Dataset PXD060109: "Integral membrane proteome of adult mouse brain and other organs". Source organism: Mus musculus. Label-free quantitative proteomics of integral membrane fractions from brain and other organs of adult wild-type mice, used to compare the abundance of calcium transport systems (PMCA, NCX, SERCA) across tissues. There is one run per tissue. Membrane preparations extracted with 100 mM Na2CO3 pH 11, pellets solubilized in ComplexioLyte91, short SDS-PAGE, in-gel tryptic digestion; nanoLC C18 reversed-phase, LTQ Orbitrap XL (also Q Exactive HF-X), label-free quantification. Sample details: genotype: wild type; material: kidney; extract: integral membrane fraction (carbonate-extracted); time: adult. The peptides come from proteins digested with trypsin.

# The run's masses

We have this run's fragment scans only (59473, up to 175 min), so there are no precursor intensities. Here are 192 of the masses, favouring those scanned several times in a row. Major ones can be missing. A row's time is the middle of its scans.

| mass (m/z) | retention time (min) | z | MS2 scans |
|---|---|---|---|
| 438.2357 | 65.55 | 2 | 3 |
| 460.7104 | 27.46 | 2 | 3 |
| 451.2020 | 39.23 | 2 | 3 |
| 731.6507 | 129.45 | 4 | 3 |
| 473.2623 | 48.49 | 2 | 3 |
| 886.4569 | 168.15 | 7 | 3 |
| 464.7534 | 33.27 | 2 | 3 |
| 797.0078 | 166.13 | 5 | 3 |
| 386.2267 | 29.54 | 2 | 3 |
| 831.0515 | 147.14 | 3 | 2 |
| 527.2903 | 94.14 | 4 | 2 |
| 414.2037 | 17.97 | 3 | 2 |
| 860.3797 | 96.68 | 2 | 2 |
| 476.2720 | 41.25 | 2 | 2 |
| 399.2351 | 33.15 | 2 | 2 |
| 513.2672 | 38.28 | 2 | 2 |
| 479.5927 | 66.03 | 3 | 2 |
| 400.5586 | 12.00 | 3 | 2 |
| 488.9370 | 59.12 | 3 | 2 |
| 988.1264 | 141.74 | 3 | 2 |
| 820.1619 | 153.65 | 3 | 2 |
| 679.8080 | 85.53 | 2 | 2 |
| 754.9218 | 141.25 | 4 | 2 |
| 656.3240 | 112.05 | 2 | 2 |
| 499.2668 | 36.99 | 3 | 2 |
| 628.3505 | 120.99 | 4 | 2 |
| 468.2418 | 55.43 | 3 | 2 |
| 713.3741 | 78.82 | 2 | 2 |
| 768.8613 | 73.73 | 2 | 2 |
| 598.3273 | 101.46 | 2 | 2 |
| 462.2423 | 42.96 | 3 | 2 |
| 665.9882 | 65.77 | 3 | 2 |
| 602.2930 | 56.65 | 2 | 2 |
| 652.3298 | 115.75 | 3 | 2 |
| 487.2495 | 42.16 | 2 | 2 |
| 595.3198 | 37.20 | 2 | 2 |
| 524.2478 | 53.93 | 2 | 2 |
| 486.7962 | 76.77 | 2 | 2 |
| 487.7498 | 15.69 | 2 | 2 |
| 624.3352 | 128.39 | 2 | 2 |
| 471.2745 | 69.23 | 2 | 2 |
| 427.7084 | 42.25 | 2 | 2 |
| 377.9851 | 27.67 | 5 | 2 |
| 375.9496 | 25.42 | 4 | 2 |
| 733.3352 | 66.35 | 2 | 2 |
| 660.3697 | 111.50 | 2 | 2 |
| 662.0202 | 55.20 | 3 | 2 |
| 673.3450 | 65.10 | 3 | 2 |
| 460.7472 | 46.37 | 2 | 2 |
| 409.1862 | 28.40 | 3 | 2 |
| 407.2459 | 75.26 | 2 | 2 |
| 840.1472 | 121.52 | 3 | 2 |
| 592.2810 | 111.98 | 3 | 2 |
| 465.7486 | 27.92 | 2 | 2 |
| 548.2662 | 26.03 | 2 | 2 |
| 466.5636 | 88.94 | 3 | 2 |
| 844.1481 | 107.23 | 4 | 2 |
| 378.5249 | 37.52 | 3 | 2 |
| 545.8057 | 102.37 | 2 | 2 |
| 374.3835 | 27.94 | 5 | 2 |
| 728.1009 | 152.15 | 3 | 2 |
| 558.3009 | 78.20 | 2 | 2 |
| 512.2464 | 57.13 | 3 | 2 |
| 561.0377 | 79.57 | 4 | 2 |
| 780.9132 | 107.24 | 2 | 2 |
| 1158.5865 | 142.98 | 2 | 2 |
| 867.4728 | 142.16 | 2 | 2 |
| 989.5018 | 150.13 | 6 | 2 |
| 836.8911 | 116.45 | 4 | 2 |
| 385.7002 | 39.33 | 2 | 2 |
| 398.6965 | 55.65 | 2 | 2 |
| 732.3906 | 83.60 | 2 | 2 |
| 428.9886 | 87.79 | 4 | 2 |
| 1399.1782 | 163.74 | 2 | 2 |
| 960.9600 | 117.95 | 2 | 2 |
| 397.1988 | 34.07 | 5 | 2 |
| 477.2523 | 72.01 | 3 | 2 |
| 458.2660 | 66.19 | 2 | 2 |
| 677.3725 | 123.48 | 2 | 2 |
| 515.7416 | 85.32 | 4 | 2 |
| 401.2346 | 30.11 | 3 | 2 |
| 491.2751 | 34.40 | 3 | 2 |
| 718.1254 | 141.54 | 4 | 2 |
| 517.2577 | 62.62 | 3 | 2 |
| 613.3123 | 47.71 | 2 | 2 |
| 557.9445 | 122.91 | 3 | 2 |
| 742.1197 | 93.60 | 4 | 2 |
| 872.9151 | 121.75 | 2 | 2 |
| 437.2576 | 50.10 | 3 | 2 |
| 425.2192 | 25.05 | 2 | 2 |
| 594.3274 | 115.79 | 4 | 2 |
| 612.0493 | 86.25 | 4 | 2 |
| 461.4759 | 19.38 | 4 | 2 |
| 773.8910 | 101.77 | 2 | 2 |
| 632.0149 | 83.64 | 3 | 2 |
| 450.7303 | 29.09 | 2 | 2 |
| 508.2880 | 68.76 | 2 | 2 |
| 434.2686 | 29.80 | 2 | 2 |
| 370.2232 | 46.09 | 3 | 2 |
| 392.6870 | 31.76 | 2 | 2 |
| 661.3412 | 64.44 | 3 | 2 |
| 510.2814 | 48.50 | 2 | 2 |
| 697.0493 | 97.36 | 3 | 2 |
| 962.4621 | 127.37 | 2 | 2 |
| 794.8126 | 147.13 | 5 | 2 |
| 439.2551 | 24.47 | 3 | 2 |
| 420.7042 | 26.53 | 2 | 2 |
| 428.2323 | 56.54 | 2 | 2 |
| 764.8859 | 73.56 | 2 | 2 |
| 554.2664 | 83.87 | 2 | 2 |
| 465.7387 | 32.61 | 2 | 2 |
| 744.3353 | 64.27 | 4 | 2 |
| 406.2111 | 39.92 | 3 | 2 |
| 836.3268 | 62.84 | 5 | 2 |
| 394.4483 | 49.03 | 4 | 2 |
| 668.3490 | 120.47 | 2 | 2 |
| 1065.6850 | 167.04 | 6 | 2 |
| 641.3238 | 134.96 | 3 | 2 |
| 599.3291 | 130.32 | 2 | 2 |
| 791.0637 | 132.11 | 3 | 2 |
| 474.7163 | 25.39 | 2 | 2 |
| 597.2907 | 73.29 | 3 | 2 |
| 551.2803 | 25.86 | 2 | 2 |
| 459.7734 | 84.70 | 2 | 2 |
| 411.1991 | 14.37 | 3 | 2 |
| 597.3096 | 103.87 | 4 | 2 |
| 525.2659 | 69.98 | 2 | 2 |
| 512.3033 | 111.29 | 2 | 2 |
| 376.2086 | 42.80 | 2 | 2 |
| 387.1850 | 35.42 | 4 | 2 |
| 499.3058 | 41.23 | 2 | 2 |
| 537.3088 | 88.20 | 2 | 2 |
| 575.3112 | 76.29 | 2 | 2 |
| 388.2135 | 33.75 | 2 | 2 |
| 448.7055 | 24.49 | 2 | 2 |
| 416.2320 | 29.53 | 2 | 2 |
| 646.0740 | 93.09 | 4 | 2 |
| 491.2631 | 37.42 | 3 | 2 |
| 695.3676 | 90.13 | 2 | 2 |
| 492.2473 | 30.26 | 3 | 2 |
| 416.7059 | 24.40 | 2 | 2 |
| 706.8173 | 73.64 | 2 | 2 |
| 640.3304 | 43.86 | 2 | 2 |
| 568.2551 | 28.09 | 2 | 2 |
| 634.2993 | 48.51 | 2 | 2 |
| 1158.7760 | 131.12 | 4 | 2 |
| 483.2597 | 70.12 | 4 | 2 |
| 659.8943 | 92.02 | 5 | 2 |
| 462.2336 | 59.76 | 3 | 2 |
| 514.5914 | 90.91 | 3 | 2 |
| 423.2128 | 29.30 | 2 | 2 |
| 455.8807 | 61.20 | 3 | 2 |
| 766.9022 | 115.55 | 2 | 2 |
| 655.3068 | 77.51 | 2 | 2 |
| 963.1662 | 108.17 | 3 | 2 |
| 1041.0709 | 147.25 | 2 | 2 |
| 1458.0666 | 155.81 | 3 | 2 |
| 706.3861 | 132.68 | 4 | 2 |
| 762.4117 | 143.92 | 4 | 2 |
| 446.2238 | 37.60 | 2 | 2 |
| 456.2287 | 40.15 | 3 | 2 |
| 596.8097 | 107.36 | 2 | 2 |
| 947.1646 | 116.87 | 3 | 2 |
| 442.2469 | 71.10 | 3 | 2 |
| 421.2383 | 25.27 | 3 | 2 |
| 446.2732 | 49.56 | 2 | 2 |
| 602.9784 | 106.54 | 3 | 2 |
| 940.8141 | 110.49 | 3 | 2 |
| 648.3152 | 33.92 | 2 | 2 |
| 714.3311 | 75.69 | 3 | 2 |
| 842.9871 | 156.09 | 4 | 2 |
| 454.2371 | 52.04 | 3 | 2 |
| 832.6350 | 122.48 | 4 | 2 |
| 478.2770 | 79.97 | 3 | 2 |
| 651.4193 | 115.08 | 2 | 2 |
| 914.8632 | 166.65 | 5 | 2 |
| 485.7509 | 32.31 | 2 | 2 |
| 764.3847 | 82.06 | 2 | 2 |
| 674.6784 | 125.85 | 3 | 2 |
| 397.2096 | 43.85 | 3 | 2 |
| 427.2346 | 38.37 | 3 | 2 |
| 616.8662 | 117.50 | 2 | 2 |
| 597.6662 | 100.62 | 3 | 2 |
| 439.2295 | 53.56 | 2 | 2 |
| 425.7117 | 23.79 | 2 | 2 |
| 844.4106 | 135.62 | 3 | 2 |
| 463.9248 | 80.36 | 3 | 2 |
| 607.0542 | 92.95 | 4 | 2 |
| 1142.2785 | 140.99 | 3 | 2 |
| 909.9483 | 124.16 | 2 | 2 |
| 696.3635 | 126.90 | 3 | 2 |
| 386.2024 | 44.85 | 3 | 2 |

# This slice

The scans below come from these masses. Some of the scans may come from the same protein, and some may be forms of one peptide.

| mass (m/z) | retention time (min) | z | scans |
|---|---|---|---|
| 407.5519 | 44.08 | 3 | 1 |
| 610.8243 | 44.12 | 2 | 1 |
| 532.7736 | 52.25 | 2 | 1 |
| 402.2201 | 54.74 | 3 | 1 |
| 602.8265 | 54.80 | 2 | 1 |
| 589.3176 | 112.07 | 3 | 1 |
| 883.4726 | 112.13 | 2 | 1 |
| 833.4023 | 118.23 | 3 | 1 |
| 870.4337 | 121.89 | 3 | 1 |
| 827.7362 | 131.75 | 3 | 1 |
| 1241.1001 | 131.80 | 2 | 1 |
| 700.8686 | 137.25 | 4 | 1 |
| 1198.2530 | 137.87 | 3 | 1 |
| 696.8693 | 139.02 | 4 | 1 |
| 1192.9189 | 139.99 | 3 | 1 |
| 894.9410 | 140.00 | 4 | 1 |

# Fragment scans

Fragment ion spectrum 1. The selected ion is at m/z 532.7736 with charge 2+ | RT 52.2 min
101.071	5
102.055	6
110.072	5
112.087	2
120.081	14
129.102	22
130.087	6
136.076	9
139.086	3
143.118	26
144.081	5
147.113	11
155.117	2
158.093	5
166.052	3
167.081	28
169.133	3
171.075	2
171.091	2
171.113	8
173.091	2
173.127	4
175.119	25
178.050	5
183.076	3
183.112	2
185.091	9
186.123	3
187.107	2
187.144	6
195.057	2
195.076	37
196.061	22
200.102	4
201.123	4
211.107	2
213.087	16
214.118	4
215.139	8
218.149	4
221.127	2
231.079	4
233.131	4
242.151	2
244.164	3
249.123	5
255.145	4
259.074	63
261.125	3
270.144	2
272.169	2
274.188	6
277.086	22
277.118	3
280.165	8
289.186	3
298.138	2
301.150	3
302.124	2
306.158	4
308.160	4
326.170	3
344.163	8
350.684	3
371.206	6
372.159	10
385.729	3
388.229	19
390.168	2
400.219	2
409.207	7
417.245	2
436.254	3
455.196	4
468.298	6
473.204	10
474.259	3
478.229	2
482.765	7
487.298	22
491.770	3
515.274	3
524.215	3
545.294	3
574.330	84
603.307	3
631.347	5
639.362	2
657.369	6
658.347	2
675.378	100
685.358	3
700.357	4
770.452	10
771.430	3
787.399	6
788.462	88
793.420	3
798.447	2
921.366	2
Ions assigned: 102.06 a1, 112.09 imm. R-17, 158.09 y1-17, 175.12 y1, 186.12 int(VN-28), 187.11 int(SV), 187.14 int(LT-28), 213.09 b2-64, 214.12 int(VN), 215.14 int(LT), 233.13 int(M(ox)L-28), 259.07 b2-18, 261.13 int(M(ox)L), 274.19 y2, 277.09 b2, 301.15 int(SVN), 326.17 b3-64, 371.21 y3-17, 372.16 b3-18, 385.73 y7-18^2+, 388.23 y3, 390.17 b3, 400.22 int(SVNV), 473.20 b4-18, 487.30 y4, 574.33 y5, 657.37 y6-18, 658.35 y6-17, 675.38 y6, 770.45 y7-18, 771.43 y7-17, 788.46 y7
Putative IDs:
#1 EM(ox)LTSVNVR, probability 0.99
Source protein: V-type proton ATPase 116 kDa subunit a 4 (Atp6v0a4, Q920R6)

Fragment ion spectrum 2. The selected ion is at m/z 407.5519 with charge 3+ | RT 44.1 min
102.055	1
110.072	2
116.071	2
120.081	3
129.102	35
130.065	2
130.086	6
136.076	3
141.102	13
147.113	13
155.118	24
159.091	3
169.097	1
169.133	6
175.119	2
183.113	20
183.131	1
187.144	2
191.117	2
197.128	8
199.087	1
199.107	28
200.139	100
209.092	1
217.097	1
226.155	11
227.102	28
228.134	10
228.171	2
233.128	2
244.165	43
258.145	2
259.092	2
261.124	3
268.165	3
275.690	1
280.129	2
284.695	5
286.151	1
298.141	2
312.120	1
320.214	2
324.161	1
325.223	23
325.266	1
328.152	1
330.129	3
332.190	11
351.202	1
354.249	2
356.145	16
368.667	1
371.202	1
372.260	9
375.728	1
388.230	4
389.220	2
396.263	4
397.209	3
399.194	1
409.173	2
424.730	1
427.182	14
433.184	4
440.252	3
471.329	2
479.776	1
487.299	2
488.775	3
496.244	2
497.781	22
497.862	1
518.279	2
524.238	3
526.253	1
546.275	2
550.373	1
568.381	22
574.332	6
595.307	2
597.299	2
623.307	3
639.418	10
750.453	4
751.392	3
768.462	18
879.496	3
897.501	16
Against scan 1, this peptide measures about 156.10 Da heavier. Shared peaks include that scan's y1, y3, y4 and y5. Moved by the same mass: scan 1's b2 to 433.18 (b3 here), b3 to 546.28 (b4 here).
Ions assigned: 102.06 imm. E, 175.12 y1, 217.10 b3^2+, 286.15 b2, 324.16 b5^2+, 371.20 y3-17, 388.23 y3, 433.18 b3, 487.30 y4, 518.28 a4, 546.28 b4, 574.33 y5
Putative IDs:
#1 REM(ox)LTSVNVR, probability 0.90
Source protein: V-type proton ATPase 116 kDa subunit a 4 (Atp6v0a4, Q920R6)
Another precursor seems to contribute: NIPEEAPVKPK (3+), giving 147.11 y1, 228.13 b2, 244.17 y2, 372.26 y3, 471.33 y4, 568.38 y5, 639.42 y6, 768.46 y7, 897.50 y8

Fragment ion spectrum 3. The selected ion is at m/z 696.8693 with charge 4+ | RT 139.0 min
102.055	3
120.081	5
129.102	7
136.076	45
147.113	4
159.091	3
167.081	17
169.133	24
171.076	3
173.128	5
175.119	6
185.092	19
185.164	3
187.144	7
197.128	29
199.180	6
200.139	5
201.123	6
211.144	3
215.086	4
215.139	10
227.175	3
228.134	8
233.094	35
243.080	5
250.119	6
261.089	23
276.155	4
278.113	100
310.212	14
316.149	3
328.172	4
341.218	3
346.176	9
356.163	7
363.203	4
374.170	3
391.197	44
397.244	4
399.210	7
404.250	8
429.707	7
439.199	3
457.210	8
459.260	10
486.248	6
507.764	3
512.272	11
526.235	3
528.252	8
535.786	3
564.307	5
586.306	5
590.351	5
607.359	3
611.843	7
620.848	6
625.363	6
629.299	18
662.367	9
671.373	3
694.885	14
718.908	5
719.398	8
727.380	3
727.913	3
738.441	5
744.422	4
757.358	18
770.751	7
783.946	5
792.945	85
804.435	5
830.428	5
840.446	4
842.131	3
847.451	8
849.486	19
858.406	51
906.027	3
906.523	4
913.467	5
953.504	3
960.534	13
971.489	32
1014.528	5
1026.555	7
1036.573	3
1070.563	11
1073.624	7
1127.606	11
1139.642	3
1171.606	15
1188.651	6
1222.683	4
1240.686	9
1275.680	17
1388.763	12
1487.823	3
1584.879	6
Ions assigned: 102.06 a1, 175.12 y1, 233.09 a2, 243.08 b2-18, 261.09 b2, 346.18 a3, 356.16 b3-18, 374.17 b3, 399.21 y3, 429.71 y7^2+, 457.21 b4-18, 486.25 y8^2+, 528.25 y4, 535.79 y9^2+, 586.31 y10^2+, 629.30 y5, 757.36 y6, 770.75 y20^3+, 804.44 y21^3+, 842.13 y22^3+, 858.41 y7, 971.49 y8, 1070.56 y9, 1171.61 y10
Putative IDs:
#1 EMLTSVNVRLEDLITVITQTESHR, probability 0.99
Source protein: V-type proton ATPase 116 kDa subunit a 4 (Atp6v0a4, Q920R6)
Another precursor seems to contribute: YNIIPVLSDILQESVKEK (3+), giving 147.11 y1, 276.16 y2, 278.11 b2, 391.20 b3, 404.25 y3, 590.35 y5, 719.40 y6, 847.45 y7, 960.53 y8, 1073.62 y9, 1188.65 y10, 1275.68 y11, 1388.76 y12, 1487.82 y13, 1584.88 y14

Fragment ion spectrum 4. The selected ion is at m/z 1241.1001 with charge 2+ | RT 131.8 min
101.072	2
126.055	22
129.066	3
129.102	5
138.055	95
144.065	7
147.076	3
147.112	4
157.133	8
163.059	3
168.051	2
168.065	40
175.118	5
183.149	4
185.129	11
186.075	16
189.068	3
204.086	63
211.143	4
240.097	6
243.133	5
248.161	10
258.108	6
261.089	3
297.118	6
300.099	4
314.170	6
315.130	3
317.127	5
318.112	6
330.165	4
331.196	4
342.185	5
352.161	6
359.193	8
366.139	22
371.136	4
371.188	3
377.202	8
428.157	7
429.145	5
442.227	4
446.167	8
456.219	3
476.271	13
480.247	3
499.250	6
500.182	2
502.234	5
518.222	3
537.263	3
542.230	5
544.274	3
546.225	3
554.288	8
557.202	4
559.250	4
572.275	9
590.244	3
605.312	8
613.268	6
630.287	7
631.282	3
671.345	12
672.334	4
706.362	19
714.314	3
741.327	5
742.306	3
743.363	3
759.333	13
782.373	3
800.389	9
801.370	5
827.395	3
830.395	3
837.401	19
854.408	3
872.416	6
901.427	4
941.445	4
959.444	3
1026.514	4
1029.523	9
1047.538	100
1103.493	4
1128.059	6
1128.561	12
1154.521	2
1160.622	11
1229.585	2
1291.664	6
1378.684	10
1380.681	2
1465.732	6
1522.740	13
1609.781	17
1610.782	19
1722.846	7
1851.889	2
Ions assigned: 101.07 imm. Q, 129.10 y1-18, 147.11 y1, 157.13 a2, 185.13 b2, 248.16 y2, 297.12 int(EQG-18), 300.10 int(GME-18), 314.17 b3, 315.13 int(EQG), 317.13 int(QGM), 318.11 int(GME), 330.17 int(ELS), 342.19 int(MIP), 359.19 y3-18, 377.20 y3, 442.23 b4, 446.17 int(EQGM), 476.27 y4, 499.25 b5, 572.28 int(PIMTE), 605.31 y5, 613.27 b6-17, 630.29 b6, 671.35 int(PIMTEV), 706.36 y6, 741.33 b7-18, 742.31 b7-17, 759.33 b7, 837.40 y7, 854.41 b8-18, 872.42 b8, 941.45 b9-18, 959.44 b9, 1029.52 y9-18, 1047.54 y9, 1103.49 b11, 1160.62 y10, 1291.66 y11, 1378.68 y12, 1465.73 y13, 1522.74 y14, 1609.78 y15, 1610.78 y15 isotope, 1722.85 y16, 1851.89 y17
Putative IDs:
#1 ALEQGMELSGSSMIPIMTEVETK, probability 0.99
Source protein: V-type proton ATPase 116 kDa subunit a 4 (Atp6v0a4, Q920R6)

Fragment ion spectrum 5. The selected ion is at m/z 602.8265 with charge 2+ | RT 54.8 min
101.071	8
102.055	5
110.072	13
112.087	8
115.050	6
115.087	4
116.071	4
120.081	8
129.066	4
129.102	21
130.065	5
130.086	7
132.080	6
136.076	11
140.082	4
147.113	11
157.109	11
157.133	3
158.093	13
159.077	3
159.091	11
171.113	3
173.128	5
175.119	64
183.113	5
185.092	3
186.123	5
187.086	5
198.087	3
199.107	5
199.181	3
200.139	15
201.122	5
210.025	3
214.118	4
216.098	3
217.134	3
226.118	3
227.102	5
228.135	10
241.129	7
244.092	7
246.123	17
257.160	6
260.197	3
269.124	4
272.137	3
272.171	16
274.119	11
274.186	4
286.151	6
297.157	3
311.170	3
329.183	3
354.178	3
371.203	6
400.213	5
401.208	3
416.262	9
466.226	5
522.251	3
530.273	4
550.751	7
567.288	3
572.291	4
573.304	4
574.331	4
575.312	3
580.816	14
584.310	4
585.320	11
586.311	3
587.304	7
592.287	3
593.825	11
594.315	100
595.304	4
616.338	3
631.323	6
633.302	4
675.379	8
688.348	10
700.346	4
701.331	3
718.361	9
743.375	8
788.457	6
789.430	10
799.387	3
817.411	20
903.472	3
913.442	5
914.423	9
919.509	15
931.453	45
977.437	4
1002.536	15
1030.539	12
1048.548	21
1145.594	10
Compared with scan 2, this peptide measures about 16.00 Da lighter. The peaks in common include scan 2's b2, y1 and y5. Moved by the same mass: that scan's b4 to 530.27.
Ions assigned: 102.06 imm. E, 112.09 imm. R-17, 157.11 y1-18, 158.09 y1-17, 175.12 y1, 186.12 int(VN-28), 214.12 int(VN), 257.16 y2-17, 269.12 b2-17, 274.19 y2, 286.15 b2, 329.18 y6-18^2+, 371.20 y3-17, 400.21 b7-18^2+, 530.27 b4, 574.33 y5, 593.83 parent-18^2+, 594.32 parent-17^2+, 631.32 b5, 675.38 y6, 700.35 b6-18, 701.33 b6-17, 718.36 b6, 788.46 y7, 789.43 a7, 817.41 b7, 903.47 a8, 913.44 b8-18, 914.42 b8-17, 919.51 y8, 931.45 b8, 1002.54 a9, 1030.54 b9, 1048.55 y9
Putative IDs:
#1 REMLTSVNVR, probability 0.99
Source protein: V-type proton ATPase 116 kDa subunit a 4 (Atp6v0a4, Q920R6)

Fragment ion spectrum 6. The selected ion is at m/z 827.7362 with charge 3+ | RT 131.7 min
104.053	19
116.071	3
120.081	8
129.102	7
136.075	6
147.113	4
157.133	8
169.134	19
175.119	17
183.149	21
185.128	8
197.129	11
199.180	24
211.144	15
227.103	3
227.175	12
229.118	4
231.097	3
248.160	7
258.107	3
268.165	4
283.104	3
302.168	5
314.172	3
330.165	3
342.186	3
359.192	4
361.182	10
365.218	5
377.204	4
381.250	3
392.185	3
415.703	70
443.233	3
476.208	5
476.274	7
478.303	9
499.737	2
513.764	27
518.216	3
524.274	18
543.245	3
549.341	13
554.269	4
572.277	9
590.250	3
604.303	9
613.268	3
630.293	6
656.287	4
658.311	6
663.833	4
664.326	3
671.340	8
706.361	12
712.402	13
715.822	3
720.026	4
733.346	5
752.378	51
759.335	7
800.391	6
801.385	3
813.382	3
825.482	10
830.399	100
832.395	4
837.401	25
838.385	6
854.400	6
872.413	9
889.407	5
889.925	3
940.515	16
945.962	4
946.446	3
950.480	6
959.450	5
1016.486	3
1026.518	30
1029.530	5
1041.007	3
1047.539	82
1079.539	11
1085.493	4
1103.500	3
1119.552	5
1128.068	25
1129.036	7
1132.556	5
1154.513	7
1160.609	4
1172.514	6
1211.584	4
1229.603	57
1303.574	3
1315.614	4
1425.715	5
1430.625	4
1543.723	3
The same neutral mass as scan 4, at another charge and at about the same time. The peaks in common include that scan's y1, y2, y3, y4, y6, y7, y9 and y10.
Ions assigned: 104.05 imm. M, 116.07 y2-17^2+, 129.10 y1-18, 147.11 y1, 157.13 a2, 185.13 b2, 248.16 y2, 314.17 b3, 330.17 int(ELS), 342.19 int(MIP), 359.19 y3-18, 377.20 y3, 443.23 int(PIMT), 476.27 y4, 524.27 y9^2+, 572.28 int(PIMTE), 613.27 b6-17, 630.29 b6, 671.34 int(PIMTEV), 706.36 y6, 759.34 b7, 837.40 y7, 854.40 b8-18, 872.41 b8, 950.48 y8, 959.45 b9, 1029.53 y9-18, 1047.54 y9, 1085.49 b11-18, 1103.50 b11, 1160.61 y10, 1172.51 b12-18, 1303.57 b13-18
Putative IDs:
#1 ALEQGMELSGSSMIPIMTEVETK, probability 0.99
Source protein: V-type proton ATPase 116 kDa subunit a 4 (Atp6v0a4, Q920R6)
Another precursor seems to contribute: ILPPGLLAYLDSSDPVPEKDADR (3+), giving 175.12 y1, 227.18 b2, 361.18 y3, 476.21 y4, 478.30 b5, 604.30 y5, 733.35 y6, 830.40 y7, 1026.52 y9, 1315.61 y12, 1543.72 y14

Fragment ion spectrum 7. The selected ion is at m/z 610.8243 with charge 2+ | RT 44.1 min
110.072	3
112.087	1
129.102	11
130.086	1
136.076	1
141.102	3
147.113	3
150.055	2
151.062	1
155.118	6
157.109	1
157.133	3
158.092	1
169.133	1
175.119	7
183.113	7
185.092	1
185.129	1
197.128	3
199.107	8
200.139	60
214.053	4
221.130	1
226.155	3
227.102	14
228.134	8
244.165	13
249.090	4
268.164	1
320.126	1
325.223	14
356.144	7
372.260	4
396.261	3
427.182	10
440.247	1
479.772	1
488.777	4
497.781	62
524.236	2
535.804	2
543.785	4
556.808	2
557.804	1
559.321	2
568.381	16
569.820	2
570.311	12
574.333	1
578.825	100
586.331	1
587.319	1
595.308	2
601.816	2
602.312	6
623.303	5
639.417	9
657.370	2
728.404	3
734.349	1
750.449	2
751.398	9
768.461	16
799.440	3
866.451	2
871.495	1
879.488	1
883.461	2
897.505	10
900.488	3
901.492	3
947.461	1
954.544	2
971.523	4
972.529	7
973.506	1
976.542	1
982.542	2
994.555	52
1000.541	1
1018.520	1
Against scan 5, this peptide measures about 16.00 Da heavier. Shared peaks include scan 5's y1 and y5. Shifted by that mass: scan 5's b6 to 734.35, b8 to 947.46.
Ions assigned: 112.09 imm. R-17, 157.11 y1-18, 158.09 y1-17, 175.12 y1, 574.33 y5, 578.83 parent-64^2+, 601.82 parent-18^2+, 602.31 parent-17^2+, 657.37 y6-18, 734.35 b6, 871.50 y8-64, 883.46 b8-64, 947.46 b8, 1000.54 y9-64
Putative IDs:
#1 REM(ox)LTSVNVR, probability 0.75
#2 another sequence or form, probability 0.25
Source protein: V-type proton ATPase 116 kDa subunit a 4 (Atp6v0a4, Q920R6), if the peptide is right
Another precursor seems to contribute: NIPEEAPVKPK (2+), giving 147.11 y1, 228.13 b2, 244.17 y2, 372.26 y3, 568.38 y5, 639.42 y6, 768.46 y7, 897.51 y8, 994.56 y9

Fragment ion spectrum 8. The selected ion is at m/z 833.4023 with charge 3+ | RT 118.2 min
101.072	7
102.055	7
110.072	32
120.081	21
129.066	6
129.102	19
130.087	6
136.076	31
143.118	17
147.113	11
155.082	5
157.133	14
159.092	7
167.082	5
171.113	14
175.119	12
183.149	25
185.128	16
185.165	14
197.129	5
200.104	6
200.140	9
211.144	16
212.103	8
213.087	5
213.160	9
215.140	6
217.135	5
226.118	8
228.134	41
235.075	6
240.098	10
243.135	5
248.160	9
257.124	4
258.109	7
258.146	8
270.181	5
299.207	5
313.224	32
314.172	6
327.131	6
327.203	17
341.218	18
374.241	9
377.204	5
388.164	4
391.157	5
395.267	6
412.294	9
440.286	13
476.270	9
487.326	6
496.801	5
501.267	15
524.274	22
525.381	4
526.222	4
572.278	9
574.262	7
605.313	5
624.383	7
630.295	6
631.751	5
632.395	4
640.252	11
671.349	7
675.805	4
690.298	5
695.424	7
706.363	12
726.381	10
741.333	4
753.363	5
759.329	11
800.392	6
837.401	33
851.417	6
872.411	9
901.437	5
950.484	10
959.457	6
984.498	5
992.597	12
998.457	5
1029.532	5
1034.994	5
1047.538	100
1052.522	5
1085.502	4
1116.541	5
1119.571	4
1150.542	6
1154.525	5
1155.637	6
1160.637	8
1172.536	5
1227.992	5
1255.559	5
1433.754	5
Ions assigned: 101.07 imm. Q, 102.06 imm. E, 129.10 y1-18, 130.09 y1-17, 147.11 y1, 157.13 a2, 185.13 b2, 248.16 y2, 258.15 int(LSG), 314.17 b3, 377.20 y3, 476.27 y4, 524.27 y9^2+, 572.28 int(PIMTE), 605.31 y5, 630.30 b6, 706.36 y6, 741.33 b7-18, 759.33 b7, 837.40 y7, 872.41 b8, 950.48 y8, 959.46 b9, 998.46 b10-18, 1029.53 y9-18, 1047.54 y9, 1085.50 b11-18, 1160.64 y10, 1172.54 b12-18
Putative IDs:
#1 ALEQGMELSGSSM(ox)IPIMTEVETK as its M+1 isotope, probability 0.99
Source protein: V-type proton ATPase 116 kDa subunit a 4 (Atp6v0a4, Q920R6)

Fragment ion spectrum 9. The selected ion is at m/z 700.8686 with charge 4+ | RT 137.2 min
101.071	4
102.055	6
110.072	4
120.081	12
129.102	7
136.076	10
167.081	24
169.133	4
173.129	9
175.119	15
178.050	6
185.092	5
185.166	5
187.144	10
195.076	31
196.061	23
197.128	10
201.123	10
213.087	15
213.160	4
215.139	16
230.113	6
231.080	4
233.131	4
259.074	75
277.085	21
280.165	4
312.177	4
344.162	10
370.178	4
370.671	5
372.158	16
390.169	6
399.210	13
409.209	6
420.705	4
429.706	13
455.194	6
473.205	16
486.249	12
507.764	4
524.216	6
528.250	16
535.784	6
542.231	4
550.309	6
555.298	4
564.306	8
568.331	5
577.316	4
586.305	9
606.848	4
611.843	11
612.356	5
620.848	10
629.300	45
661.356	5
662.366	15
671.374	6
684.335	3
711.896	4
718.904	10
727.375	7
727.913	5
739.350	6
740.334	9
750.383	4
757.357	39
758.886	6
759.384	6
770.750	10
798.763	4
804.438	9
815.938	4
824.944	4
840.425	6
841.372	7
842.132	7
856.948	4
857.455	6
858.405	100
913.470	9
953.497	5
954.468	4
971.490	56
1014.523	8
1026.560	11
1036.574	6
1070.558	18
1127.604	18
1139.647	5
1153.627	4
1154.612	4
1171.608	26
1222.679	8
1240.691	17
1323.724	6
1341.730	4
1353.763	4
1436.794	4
Compared with scan 3, the neutral mass is about 16.00 Da heavier. Shared peaks include scan 3's y8^2+, y9, y9^2+, y10, y10^2+, y20^3+, y21^3+ and y22^3+. Moved by the same mass: that scan's b2 to 277.09, b3 to 390.17.
Ions assigned: 101.07 imm. Q, 102.06 a1, 110.07 imm. H, 173.13 int(TV-28), 175.12 y1, 185.17 int(VI-28), 187.14 int(LT-28), 197.13 int(LT-18), 201.12 int(TV), 213.09 b2-64, 213.16 int(VI), 215.14 int(LT), 230.11 int(TQ), 259.07 b2-18, 277.09 b2, 312.18 y2, 370.18 y6-18^2+, 370.67 y6-17^2+, 372.16 b3-18, 390.17 b3, 399.21 y3, 420.71 y7-18^2+, 429.71 y7^2+, 473.21 b4-18, 486.25 y8^2+, 528.25 y4, 535.78 y9^2+, 586.31 y10^2+, 629.30 y5, 739.35 y6-18, 740.33 y6-17, 757.36 y6, 758.89 b13^2+, 759.38 b13^2+ isotope, 770.75 y20^3+, 804.44 y21^3+, 841.37 y7-17, 842.13 y22^3+, 856.95 b15-18^2+, 857.46 b15-18^2+ isotope, 858.41 y7, 954.47 y8-17, 971.49 y8, 1070.56 y9, 1171.61 y10
Putative IDs:
#1 EM(ox)LTSVNVRLEDLITVITQTESHR, probability 0.99
Source protein: V-type proton ATPase 116 kDa subunit a 4 (Atp6v0a4, Q920R6)

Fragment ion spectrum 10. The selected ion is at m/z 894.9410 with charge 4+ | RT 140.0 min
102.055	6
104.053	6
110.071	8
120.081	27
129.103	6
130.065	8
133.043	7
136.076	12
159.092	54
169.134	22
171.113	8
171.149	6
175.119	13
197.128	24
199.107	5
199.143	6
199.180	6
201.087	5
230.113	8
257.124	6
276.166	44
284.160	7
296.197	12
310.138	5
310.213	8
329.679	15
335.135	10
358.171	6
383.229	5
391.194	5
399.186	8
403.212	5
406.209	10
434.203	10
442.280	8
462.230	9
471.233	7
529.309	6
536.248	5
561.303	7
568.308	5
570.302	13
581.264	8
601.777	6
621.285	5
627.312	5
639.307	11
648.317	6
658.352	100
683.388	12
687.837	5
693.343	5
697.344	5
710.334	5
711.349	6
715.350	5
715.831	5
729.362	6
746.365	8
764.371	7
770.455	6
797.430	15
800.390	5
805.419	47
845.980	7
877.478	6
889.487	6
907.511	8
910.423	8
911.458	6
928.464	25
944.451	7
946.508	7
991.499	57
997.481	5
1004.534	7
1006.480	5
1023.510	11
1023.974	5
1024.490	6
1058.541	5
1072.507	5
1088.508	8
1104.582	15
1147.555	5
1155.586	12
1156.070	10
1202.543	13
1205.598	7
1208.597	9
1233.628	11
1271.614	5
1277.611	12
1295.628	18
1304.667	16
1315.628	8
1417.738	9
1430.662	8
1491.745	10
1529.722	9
Ions assigned: 102.06 imm. E, 104.05 imm. M, 110.07 imm. H, 120.08 imm. F, 133.04 imm. C(cam), 136.08 imm. Y, 159.09 imm. W, 169.13 int(PV-28), 171.11 b2, 175.12 y1, 197.13 int(PV), 201.09 int(AE), 230.11 int(TQ), 257.12 int(QQ), 276.17 y2, 329.68 y6^2+, 358.17 int(TQQ), 391.19 y3, 403.21 y7^2+, 462.23 y4, 471.23 b4, 561.30 y5, 570.30 b5, 601.78 b10^2+, 658.35 y6, 683.39 b6, 715.83 b12^2+, 797.43 b7, 805.42 y7, 928.46 b8, 991.50 y8, 1088.51 b9, 1104.58 y9, 1202.54 b10, 1233.63 y10, 1304.67 y11, 1315.63 b11, 1417.74 y12, 1430.66 b12, 1529.72 b13
Putative IDs:
#1 AVYHVLNMC(cam)NIDVTQQC(cam)IIAEIWFPVADTR, probability 0.99
Source protein: V-type proton ATPase 116 kDa subunit a 4 (Atp6v0a4, Q920R6)

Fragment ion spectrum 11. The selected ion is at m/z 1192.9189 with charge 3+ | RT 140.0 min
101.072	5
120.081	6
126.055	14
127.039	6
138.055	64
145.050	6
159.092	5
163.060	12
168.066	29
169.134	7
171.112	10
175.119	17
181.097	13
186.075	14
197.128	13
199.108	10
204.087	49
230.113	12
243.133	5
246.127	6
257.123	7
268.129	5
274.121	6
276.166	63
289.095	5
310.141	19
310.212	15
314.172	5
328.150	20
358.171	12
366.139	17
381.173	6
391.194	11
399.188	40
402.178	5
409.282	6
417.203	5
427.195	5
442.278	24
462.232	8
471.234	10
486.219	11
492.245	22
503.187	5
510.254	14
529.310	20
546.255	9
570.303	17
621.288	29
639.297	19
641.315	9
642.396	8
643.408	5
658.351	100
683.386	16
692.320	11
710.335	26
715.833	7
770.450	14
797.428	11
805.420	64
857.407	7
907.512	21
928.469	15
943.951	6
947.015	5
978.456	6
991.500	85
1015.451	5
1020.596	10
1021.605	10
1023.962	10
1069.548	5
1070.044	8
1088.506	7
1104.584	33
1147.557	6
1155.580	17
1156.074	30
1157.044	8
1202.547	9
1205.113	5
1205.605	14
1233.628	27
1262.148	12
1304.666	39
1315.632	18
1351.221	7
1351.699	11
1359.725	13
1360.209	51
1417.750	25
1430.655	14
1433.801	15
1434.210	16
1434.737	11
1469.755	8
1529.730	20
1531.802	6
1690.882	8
Same neutral mass as scan 10, at another charge and at about the same time. Recurring here: scan 10's y4, y6, y7, y8, y9, y10, y11 and y12.
Ions assigned: 101.07 imm. Q, 120.08 imm. F, 159.09 imm. W, 169.13 int(PV-28), 171.11 b2, 175.12 y1, 197.13 int(PV), 230.11 int(TQ), 243.13 int(EI), 246.13 int(C(cam)I-28), 257.12 int(QQ), 274.12 int(C(cam)I), 276.17 y2, 289.10 int(QC(cam)), 314.17 int(IAE), 358.17 int(TQQ), 391.19 y3, 402.18 int(QC(cam)I), 462.23 y4, 471.23 b4, 570.30 b5, 658.35 y6, 683.39 b6, 715.83 b12^2+, 797.43 b7, 805.42 y7, 928.47 b8, 943.95 b16^2+, 991.50 y8, 1015.45 b17-17^2+, 1023.96 b17^2+, 1088.51 b9, 1104.58 y9, 1202.55 b10, 1233.63 y10, 1304.67 y11, 1315.63 b11, 1417.75 y12, 1430.66 b12, 1529.73 b13
Putative IDs:
#1 AVYHVLNMC(cam)NIDVTQQC(cam)IIAEIWFPVADTR, probability 0.99
Source protein: V-type proton ATPase 116 kDa subunit a 4 (Atp6v0a4, Q920R6)

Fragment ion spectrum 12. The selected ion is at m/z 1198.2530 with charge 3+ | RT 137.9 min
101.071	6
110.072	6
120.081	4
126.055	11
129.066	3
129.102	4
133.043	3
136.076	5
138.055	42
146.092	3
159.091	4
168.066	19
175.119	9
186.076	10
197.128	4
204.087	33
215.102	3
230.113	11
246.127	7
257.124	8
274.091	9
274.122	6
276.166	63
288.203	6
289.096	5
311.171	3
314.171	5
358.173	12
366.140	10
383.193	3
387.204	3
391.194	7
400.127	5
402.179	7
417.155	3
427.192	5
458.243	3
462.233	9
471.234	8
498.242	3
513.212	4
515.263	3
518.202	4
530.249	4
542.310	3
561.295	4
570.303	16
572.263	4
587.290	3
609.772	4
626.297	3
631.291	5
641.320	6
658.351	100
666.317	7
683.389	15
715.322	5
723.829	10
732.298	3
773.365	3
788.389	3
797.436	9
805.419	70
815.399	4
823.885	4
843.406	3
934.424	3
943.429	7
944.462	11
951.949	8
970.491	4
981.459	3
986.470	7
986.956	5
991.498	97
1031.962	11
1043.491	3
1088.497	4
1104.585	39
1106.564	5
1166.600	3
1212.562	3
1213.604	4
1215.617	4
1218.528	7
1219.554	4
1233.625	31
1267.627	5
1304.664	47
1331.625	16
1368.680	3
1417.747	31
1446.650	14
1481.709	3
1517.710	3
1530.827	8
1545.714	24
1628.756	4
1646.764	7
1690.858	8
Against scan 10, this peptide measures about 16.00 Da heavier. Recurring here: that scan's y5, y6, y7, y8, y9, y10, y11 and y12. Shifted by that mass, divided by the ion's charge: scan 10's b8 to 944.46, b10 to 1218.53, b10^2+ to 609.77, b11 to 1331.63, b12 to 1446.65.
Ions assigned: 101.07 imm. Q, 110.07 imm. H, 120.08 imm. F, 133.04 imm. C(cam), 136.08 imm. Y, 159.09 imm. W, 175.12 y1, 197.13 int(PV), 215.10 int(DV), 230.11 int(TQ), 246.13 int(C(cam)I-28), 257.12 int(QQ), 274.12 int(C(cam)I), 276.17 y2, 289.10 int(QC(cam)), 314.17 int(IAE), 358.17 int(TQQ), 383.19 int(PVAD), 387.20 int(C(cam)II), 391.19 y3, 402.18 int(QC(cam)I), 417.16 int(QQC(cam)), 458.24 int(C(cam)IIA), 462.23 y4, 471.23 b4, 515.26 int(QC(cam)II), 518.20 int(TQQC(cam)), 542.31 a5, 561.30 y5, 570.30 b5, 609.77 b10^2+, 641.32 y6-17, 658.35 y6, 666.32 b11^2+, 683.39 b6, 715.32 b12-17^2+, 723.83 b12^2+, 773.37 b13^2+, 788.39 y7-17, 797.44 b7, 805.42 y7, 823.89 b14^2+, 943.43 b16-17^2+, 944.46 b8, 951.95 b16^2+, 991.50 y8, 1031.96 b17^2+, 1088.50 b18^2+, 1104.59 y9, 1215.62 y10-18, 1218.53 b10, 1233.63 y10, 1267.63 b11-64, 1304.66 y11, 1331.63 b11, 1417.75 y12, 1446.65 b12, 1530.83 y13, 1545.71 b13, 1628.76 b14-18, 1646.76 b14, 1690.86 y14
Putative IDs:
#1 AVYHVLNM(ox)C(cam)NIDVTQQC(cam)IIAEIWFPVADTR, probability 0.99
Source protein: V-type proton ATPase 116 kDa subunit a 4 (Atp6v0a4, Q920R6)

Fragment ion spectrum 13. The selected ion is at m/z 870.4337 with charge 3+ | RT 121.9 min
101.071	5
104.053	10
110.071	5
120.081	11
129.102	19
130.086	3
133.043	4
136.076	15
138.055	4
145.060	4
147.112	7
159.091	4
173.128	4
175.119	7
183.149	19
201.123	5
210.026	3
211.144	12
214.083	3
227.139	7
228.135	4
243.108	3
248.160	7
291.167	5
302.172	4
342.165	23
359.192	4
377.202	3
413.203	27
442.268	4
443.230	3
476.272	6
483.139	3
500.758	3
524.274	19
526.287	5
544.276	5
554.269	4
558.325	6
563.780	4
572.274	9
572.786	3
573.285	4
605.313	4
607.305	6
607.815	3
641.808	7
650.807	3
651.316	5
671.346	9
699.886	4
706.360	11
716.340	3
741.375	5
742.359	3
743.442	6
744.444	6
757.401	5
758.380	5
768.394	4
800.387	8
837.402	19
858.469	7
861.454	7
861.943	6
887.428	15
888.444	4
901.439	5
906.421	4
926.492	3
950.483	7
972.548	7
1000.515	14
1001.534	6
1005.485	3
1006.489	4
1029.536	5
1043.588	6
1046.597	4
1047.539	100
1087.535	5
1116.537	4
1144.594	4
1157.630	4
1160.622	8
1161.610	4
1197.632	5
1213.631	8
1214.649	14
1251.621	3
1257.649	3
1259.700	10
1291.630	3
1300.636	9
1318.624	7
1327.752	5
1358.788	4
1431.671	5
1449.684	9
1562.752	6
Relative to scan 6, this peptide measures about 128.09 Da heavier. Recurring here: scan 6's y3, y4, y6, y7, y8, y9, y9^2+ and y10. Shifted by that mass: scan 6's b3 to 442.27 (b4 here), b6 to 758.38 (b7 here), b7 to 887.43 (b8 here), b8 to 1000.52 (b9 here), b9 to 1087.54 (b10 here).
Ions assigned: 101.07 imm. Q, 104.05 imm. M, 129.10 y1-18, 130.09 y1-17, 145.06 int(SG), 147.11 y1, 173.13 int(LS-28), 183.15 int(IP-28), 201.12 int(LS), 211.14 int(IP), 248.16 y2, 359.19 y3-18, 377.20 y3, 442.27 b4, 443.23 int(PIMT), 476.27 y4, 500.76 b9^2+, 524.27 y9^2+, 544.28 b10^2+, 563.78 b11-18^2+, 572.27 int(PIMTE), 572.79 b11^2+, 573.29 b11^2+ isotope, 605.31 y5, 607.31 b12-18^2+, 650.81 b13-18^2+, 671.35 int(PIMTEV), 706.36 y6, 716.34 b14-18^2+, 758.38 b7, 837.40 y7, 861.94 y16^2+, 887.43 b8, 950.48 y8, 1000.52 b9, 1029.54 y9-18, 1047.54 y9, 1087.54 b10, 1160.62 y10, 1300.64 b13-18, 1318.62 b13, 1431.67 b14-18, 1449.68 b14, 1562.75 b15
Putative IDs:
#1 KALEQGMELSGSSMIPIMTEVETK, probability 0.99
Source protein: V-type proton ATPase 116 kDa subunit a 4 (Atp6v0a4, Q920R6)

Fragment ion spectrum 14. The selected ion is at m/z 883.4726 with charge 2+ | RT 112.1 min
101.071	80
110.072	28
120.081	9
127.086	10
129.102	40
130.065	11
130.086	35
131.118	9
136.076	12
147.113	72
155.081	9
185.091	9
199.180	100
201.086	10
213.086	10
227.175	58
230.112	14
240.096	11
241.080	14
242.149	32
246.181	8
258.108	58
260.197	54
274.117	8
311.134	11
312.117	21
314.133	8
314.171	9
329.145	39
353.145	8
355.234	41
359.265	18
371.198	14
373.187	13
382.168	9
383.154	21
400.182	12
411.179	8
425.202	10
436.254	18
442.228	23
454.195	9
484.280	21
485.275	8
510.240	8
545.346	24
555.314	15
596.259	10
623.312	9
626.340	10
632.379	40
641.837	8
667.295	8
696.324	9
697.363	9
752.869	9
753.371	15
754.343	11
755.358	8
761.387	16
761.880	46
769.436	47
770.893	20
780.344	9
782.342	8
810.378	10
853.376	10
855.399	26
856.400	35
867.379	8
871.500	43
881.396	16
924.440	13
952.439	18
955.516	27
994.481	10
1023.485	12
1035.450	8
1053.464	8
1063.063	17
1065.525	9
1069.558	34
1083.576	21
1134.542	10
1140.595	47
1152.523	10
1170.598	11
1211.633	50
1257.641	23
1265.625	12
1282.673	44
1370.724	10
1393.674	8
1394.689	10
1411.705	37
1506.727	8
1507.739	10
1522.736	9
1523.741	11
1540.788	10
Ions assigned: 101.07 imm. Q, 110.07 imm. H, 129.10 y1-18, 130.09 y1-17, 147.11 y1, 199.18 a2, 201.09 int(EA), 227.18 b2, 230.11 int(QE-28), 240.10 int(QE-18), 242.15 int(LQ), 258.11 int(QE), 260.20 y2, 274.12 int(SW), 311.13 int(QEA-18), 329.15 int(QEA), 355.23 b3, 359.27 y3, 373.19 int(SWV), 400.18 int(QEAA), 411.18 int(WHS), 442.23 int(LQEA), 484.28 b4, 545.35 y4, 555.31 b5, 632.38 y5, 641.84 y11^2+, 761.39 y13-18^2+, 761.88 y13-17^2+, 769.44 y6, 955.52 y7, 1069.56 y8, 1140.60 y9, 1211.63 y10, 1282.67 y11, 1394.69 y12-17, 1411.71 y12, 1522.74 y13-17, 1523.74 y13-17 isotope
Putative IDs:
#1 LLQEAAANWHSWVIK, probability 0.99
Source protein: V-type proton ATPase 116 kDa subunit a 4 (Atp6v0a4, Q920R6)

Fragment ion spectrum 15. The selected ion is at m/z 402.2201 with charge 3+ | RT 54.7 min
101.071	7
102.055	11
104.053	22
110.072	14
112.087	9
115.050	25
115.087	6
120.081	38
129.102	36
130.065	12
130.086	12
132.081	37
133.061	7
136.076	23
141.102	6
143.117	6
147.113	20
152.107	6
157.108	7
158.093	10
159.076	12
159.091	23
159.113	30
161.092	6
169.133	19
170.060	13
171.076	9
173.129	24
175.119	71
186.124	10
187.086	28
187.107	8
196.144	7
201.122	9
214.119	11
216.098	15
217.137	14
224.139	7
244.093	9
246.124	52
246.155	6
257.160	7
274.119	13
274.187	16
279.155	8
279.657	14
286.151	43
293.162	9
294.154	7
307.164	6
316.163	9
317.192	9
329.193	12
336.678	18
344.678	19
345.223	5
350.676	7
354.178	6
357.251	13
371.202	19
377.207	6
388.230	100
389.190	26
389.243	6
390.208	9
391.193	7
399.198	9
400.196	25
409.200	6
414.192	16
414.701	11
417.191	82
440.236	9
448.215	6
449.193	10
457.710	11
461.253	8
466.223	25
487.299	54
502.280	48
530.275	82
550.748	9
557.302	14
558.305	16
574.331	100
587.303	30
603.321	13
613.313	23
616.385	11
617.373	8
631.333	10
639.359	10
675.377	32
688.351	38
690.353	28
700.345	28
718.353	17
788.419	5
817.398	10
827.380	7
The same neutral mass as scan 5, at another charge and at about the same time. Shared peaks include that scan's b2, b4, b6, y1, y2, y5 and y6.
Ions assigned: 102.06 imm. E, 104.05 imm. M, 112.09 imm. R-17, 157.11 y1-18, 158.09 y1-17, 159.11 int(SV-28), 175.12 y1, 186.12 int(VN-28), 187.11 int(SV), 214.12 int(VN), 257.16 y2-17, 274.19 y2, 279.16 y5-17^2+, 286.15 b2, 316.16 b5^2+, 350.68 b6-18^2+, 371.20 y3-17, 388.23 y3, 417.19 b3, 487.30 y4, 502.28 a4, 530.28 b4, 557.30 y5-17, 574.33 y5, 613.31 b5-18, 675.38 y6, 700.35 b6-18, 718.35 b6
Putative IDs:
#1 REMLTSVNVR, probability 0.99
Source protein: V-type proton ATPase 116 kDa subunit a 4 (Atp6v0a4, Q920R6)

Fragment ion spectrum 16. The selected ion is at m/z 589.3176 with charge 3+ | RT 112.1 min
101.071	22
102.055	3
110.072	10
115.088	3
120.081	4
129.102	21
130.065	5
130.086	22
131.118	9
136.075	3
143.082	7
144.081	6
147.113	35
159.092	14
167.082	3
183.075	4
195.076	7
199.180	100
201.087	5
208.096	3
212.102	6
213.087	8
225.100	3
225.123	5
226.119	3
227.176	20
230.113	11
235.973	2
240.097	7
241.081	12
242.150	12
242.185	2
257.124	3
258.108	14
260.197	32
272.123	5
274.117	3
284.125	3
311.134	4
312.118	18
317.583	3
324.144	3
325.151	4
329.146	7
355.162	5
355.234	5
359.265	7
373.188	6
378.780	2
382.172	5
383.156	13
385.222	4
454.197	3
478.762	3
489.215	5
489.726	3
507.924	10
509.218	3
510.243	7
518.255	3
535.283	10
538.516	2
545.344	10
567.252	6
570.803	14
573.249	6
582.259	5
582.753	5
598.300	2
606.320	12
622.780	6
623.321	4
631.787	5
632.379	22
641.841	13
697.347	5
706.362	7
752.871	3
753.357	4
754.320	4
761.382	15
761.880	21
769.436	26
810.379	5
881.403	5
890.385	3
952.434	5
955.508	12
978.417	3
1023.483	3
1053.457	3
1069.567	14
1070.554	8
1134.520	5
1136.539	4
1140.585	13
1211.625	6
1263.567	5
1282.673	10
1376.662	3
The same neutral mass as scan 14, at another charge and at about the same time. Recurring here: that scan's y5, y6, y7, y8, y9, y10, y11 and y11^2+.
Ions assigned: 101.07 imm. Q, 102.06 imm. E, 110.07 imm. H, 115.09 int(AA-28), 129.10 y1-18, 130.09 y1-17, 143.08 int(AA), 147.11 y1, 159.09 imm. W, 183.08 int(EA-18), 199.18 a2, 201.09 int(EA), 225.10 int(HS), 227.18 b2, 230.11 int(QE-28), 240.10 int(QE-18), 242.15 int(LQ), 242.19 y2-18, 257.12 int(AAN), 258.11 int(QE), 260.20 y2, 272.12 int(EAA), 274.12 int(SW), 311.13 int(QEA-18), 324.14 int(WH), 329.15 int(QEA), 355.23 b3, 359.27 y3, 373.19 int(SWV), 385.22 y6^2+, 510.24 int(HSWV), 535.28 y8^2+, 545.34 y4, 570.80 y9^2+, 606.32 y10^2+, 632.38 y5, 641.84 y11^2+, 697.35 y12-18^2+, 706.36 y12^2+, 761.38 y13-18^2+, 761.88 y13-17^2+, 769.44 y6, 955.51 y7, 1069.57 y8, 1140.59 y9, 1211.63 y10, 1282.67 y11
Putative IDs:
#1 LLQEAAANWHSWVIK, probability 0.99
Source protein: V-type proton ATPase 116 kDa subunit a 4 (Atp6v0a4, Q920R6)

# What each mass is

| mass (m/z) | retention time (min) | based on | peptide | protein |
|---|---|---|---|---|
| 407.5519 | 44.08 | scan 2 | REM(ox)LTSVNVR | Atp6v0a4 |
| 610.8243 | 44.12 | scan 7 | REM(ox)LTSVNVR (uncertain) | Atp6v0a4, if the peptide is right |
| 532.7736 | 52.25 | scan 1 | EM(ox)LTSVNVR | Atp6v0a4 |
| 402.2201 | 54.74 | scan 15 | REMLTSVNVR | Atp6v0a4 |
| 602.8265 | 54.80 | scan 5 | REMLTSVNVR | Atp6v0a4 |
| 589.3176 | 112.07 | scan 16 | LLQEAAANWHSWVIK | Atp6v0a4 |
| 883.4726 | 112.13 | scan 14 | LLQEAAANWHSWVIK | Atp6v0a4 |
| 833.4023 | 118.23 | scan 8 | ALEQGMELSGSSM(ox)IPIMTEVETK as its M+1 isotope | Atp6v0a4 |
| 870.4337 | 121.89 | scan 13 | KALEQGMELSGSSMIPIMTEVETK | Atp6v0a4 |
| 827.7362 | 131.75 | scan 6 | ALEQGMELSGSSMIPIMTEVETK | Atp6v0a4 |
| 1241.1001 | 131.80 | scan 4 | ALEQGMELSGSSMIPIMTEVETK | Atp6v0a4 |
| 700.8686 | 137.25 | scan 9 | EM(ox)LTSVNVRLEDLITVITQTESHR | Atp6v0a4 |
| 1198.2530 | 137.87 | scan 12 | AVYHVLNM(ox)C(cam)NIDVTQQC(cam)IIAEIWFPVADTR | Atp6v0a4 |
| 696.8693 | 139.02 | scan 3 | EMLTSVNVRLEDLITVITQTESHR | Atp6v0a4 |
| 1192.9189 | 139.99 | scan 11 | AVYHVLNMC(cam)NIDVTQQC(cam)IIAEIWFPVADTR | Atp6v0a4 |
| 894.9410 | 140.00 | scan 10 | AVYHVLNMC(cam)NIDVTQQC(cam)IIAEIWFPVADTR | Atp6v0a4 |

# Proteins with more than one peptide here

- Scans 1, 2, 3, 4, 5, 6, 8, 9, 10, 11, 12, 13, 14, 15 and 16: 7 peptides of V-type proton ATPase 116 kDa subunit a 4 (Atp6v0a4, Q920R6). These scans cover residues 257-281, 284-298, 304-333 and 337-360 of its 833 residues. Scan 7 may belong here too.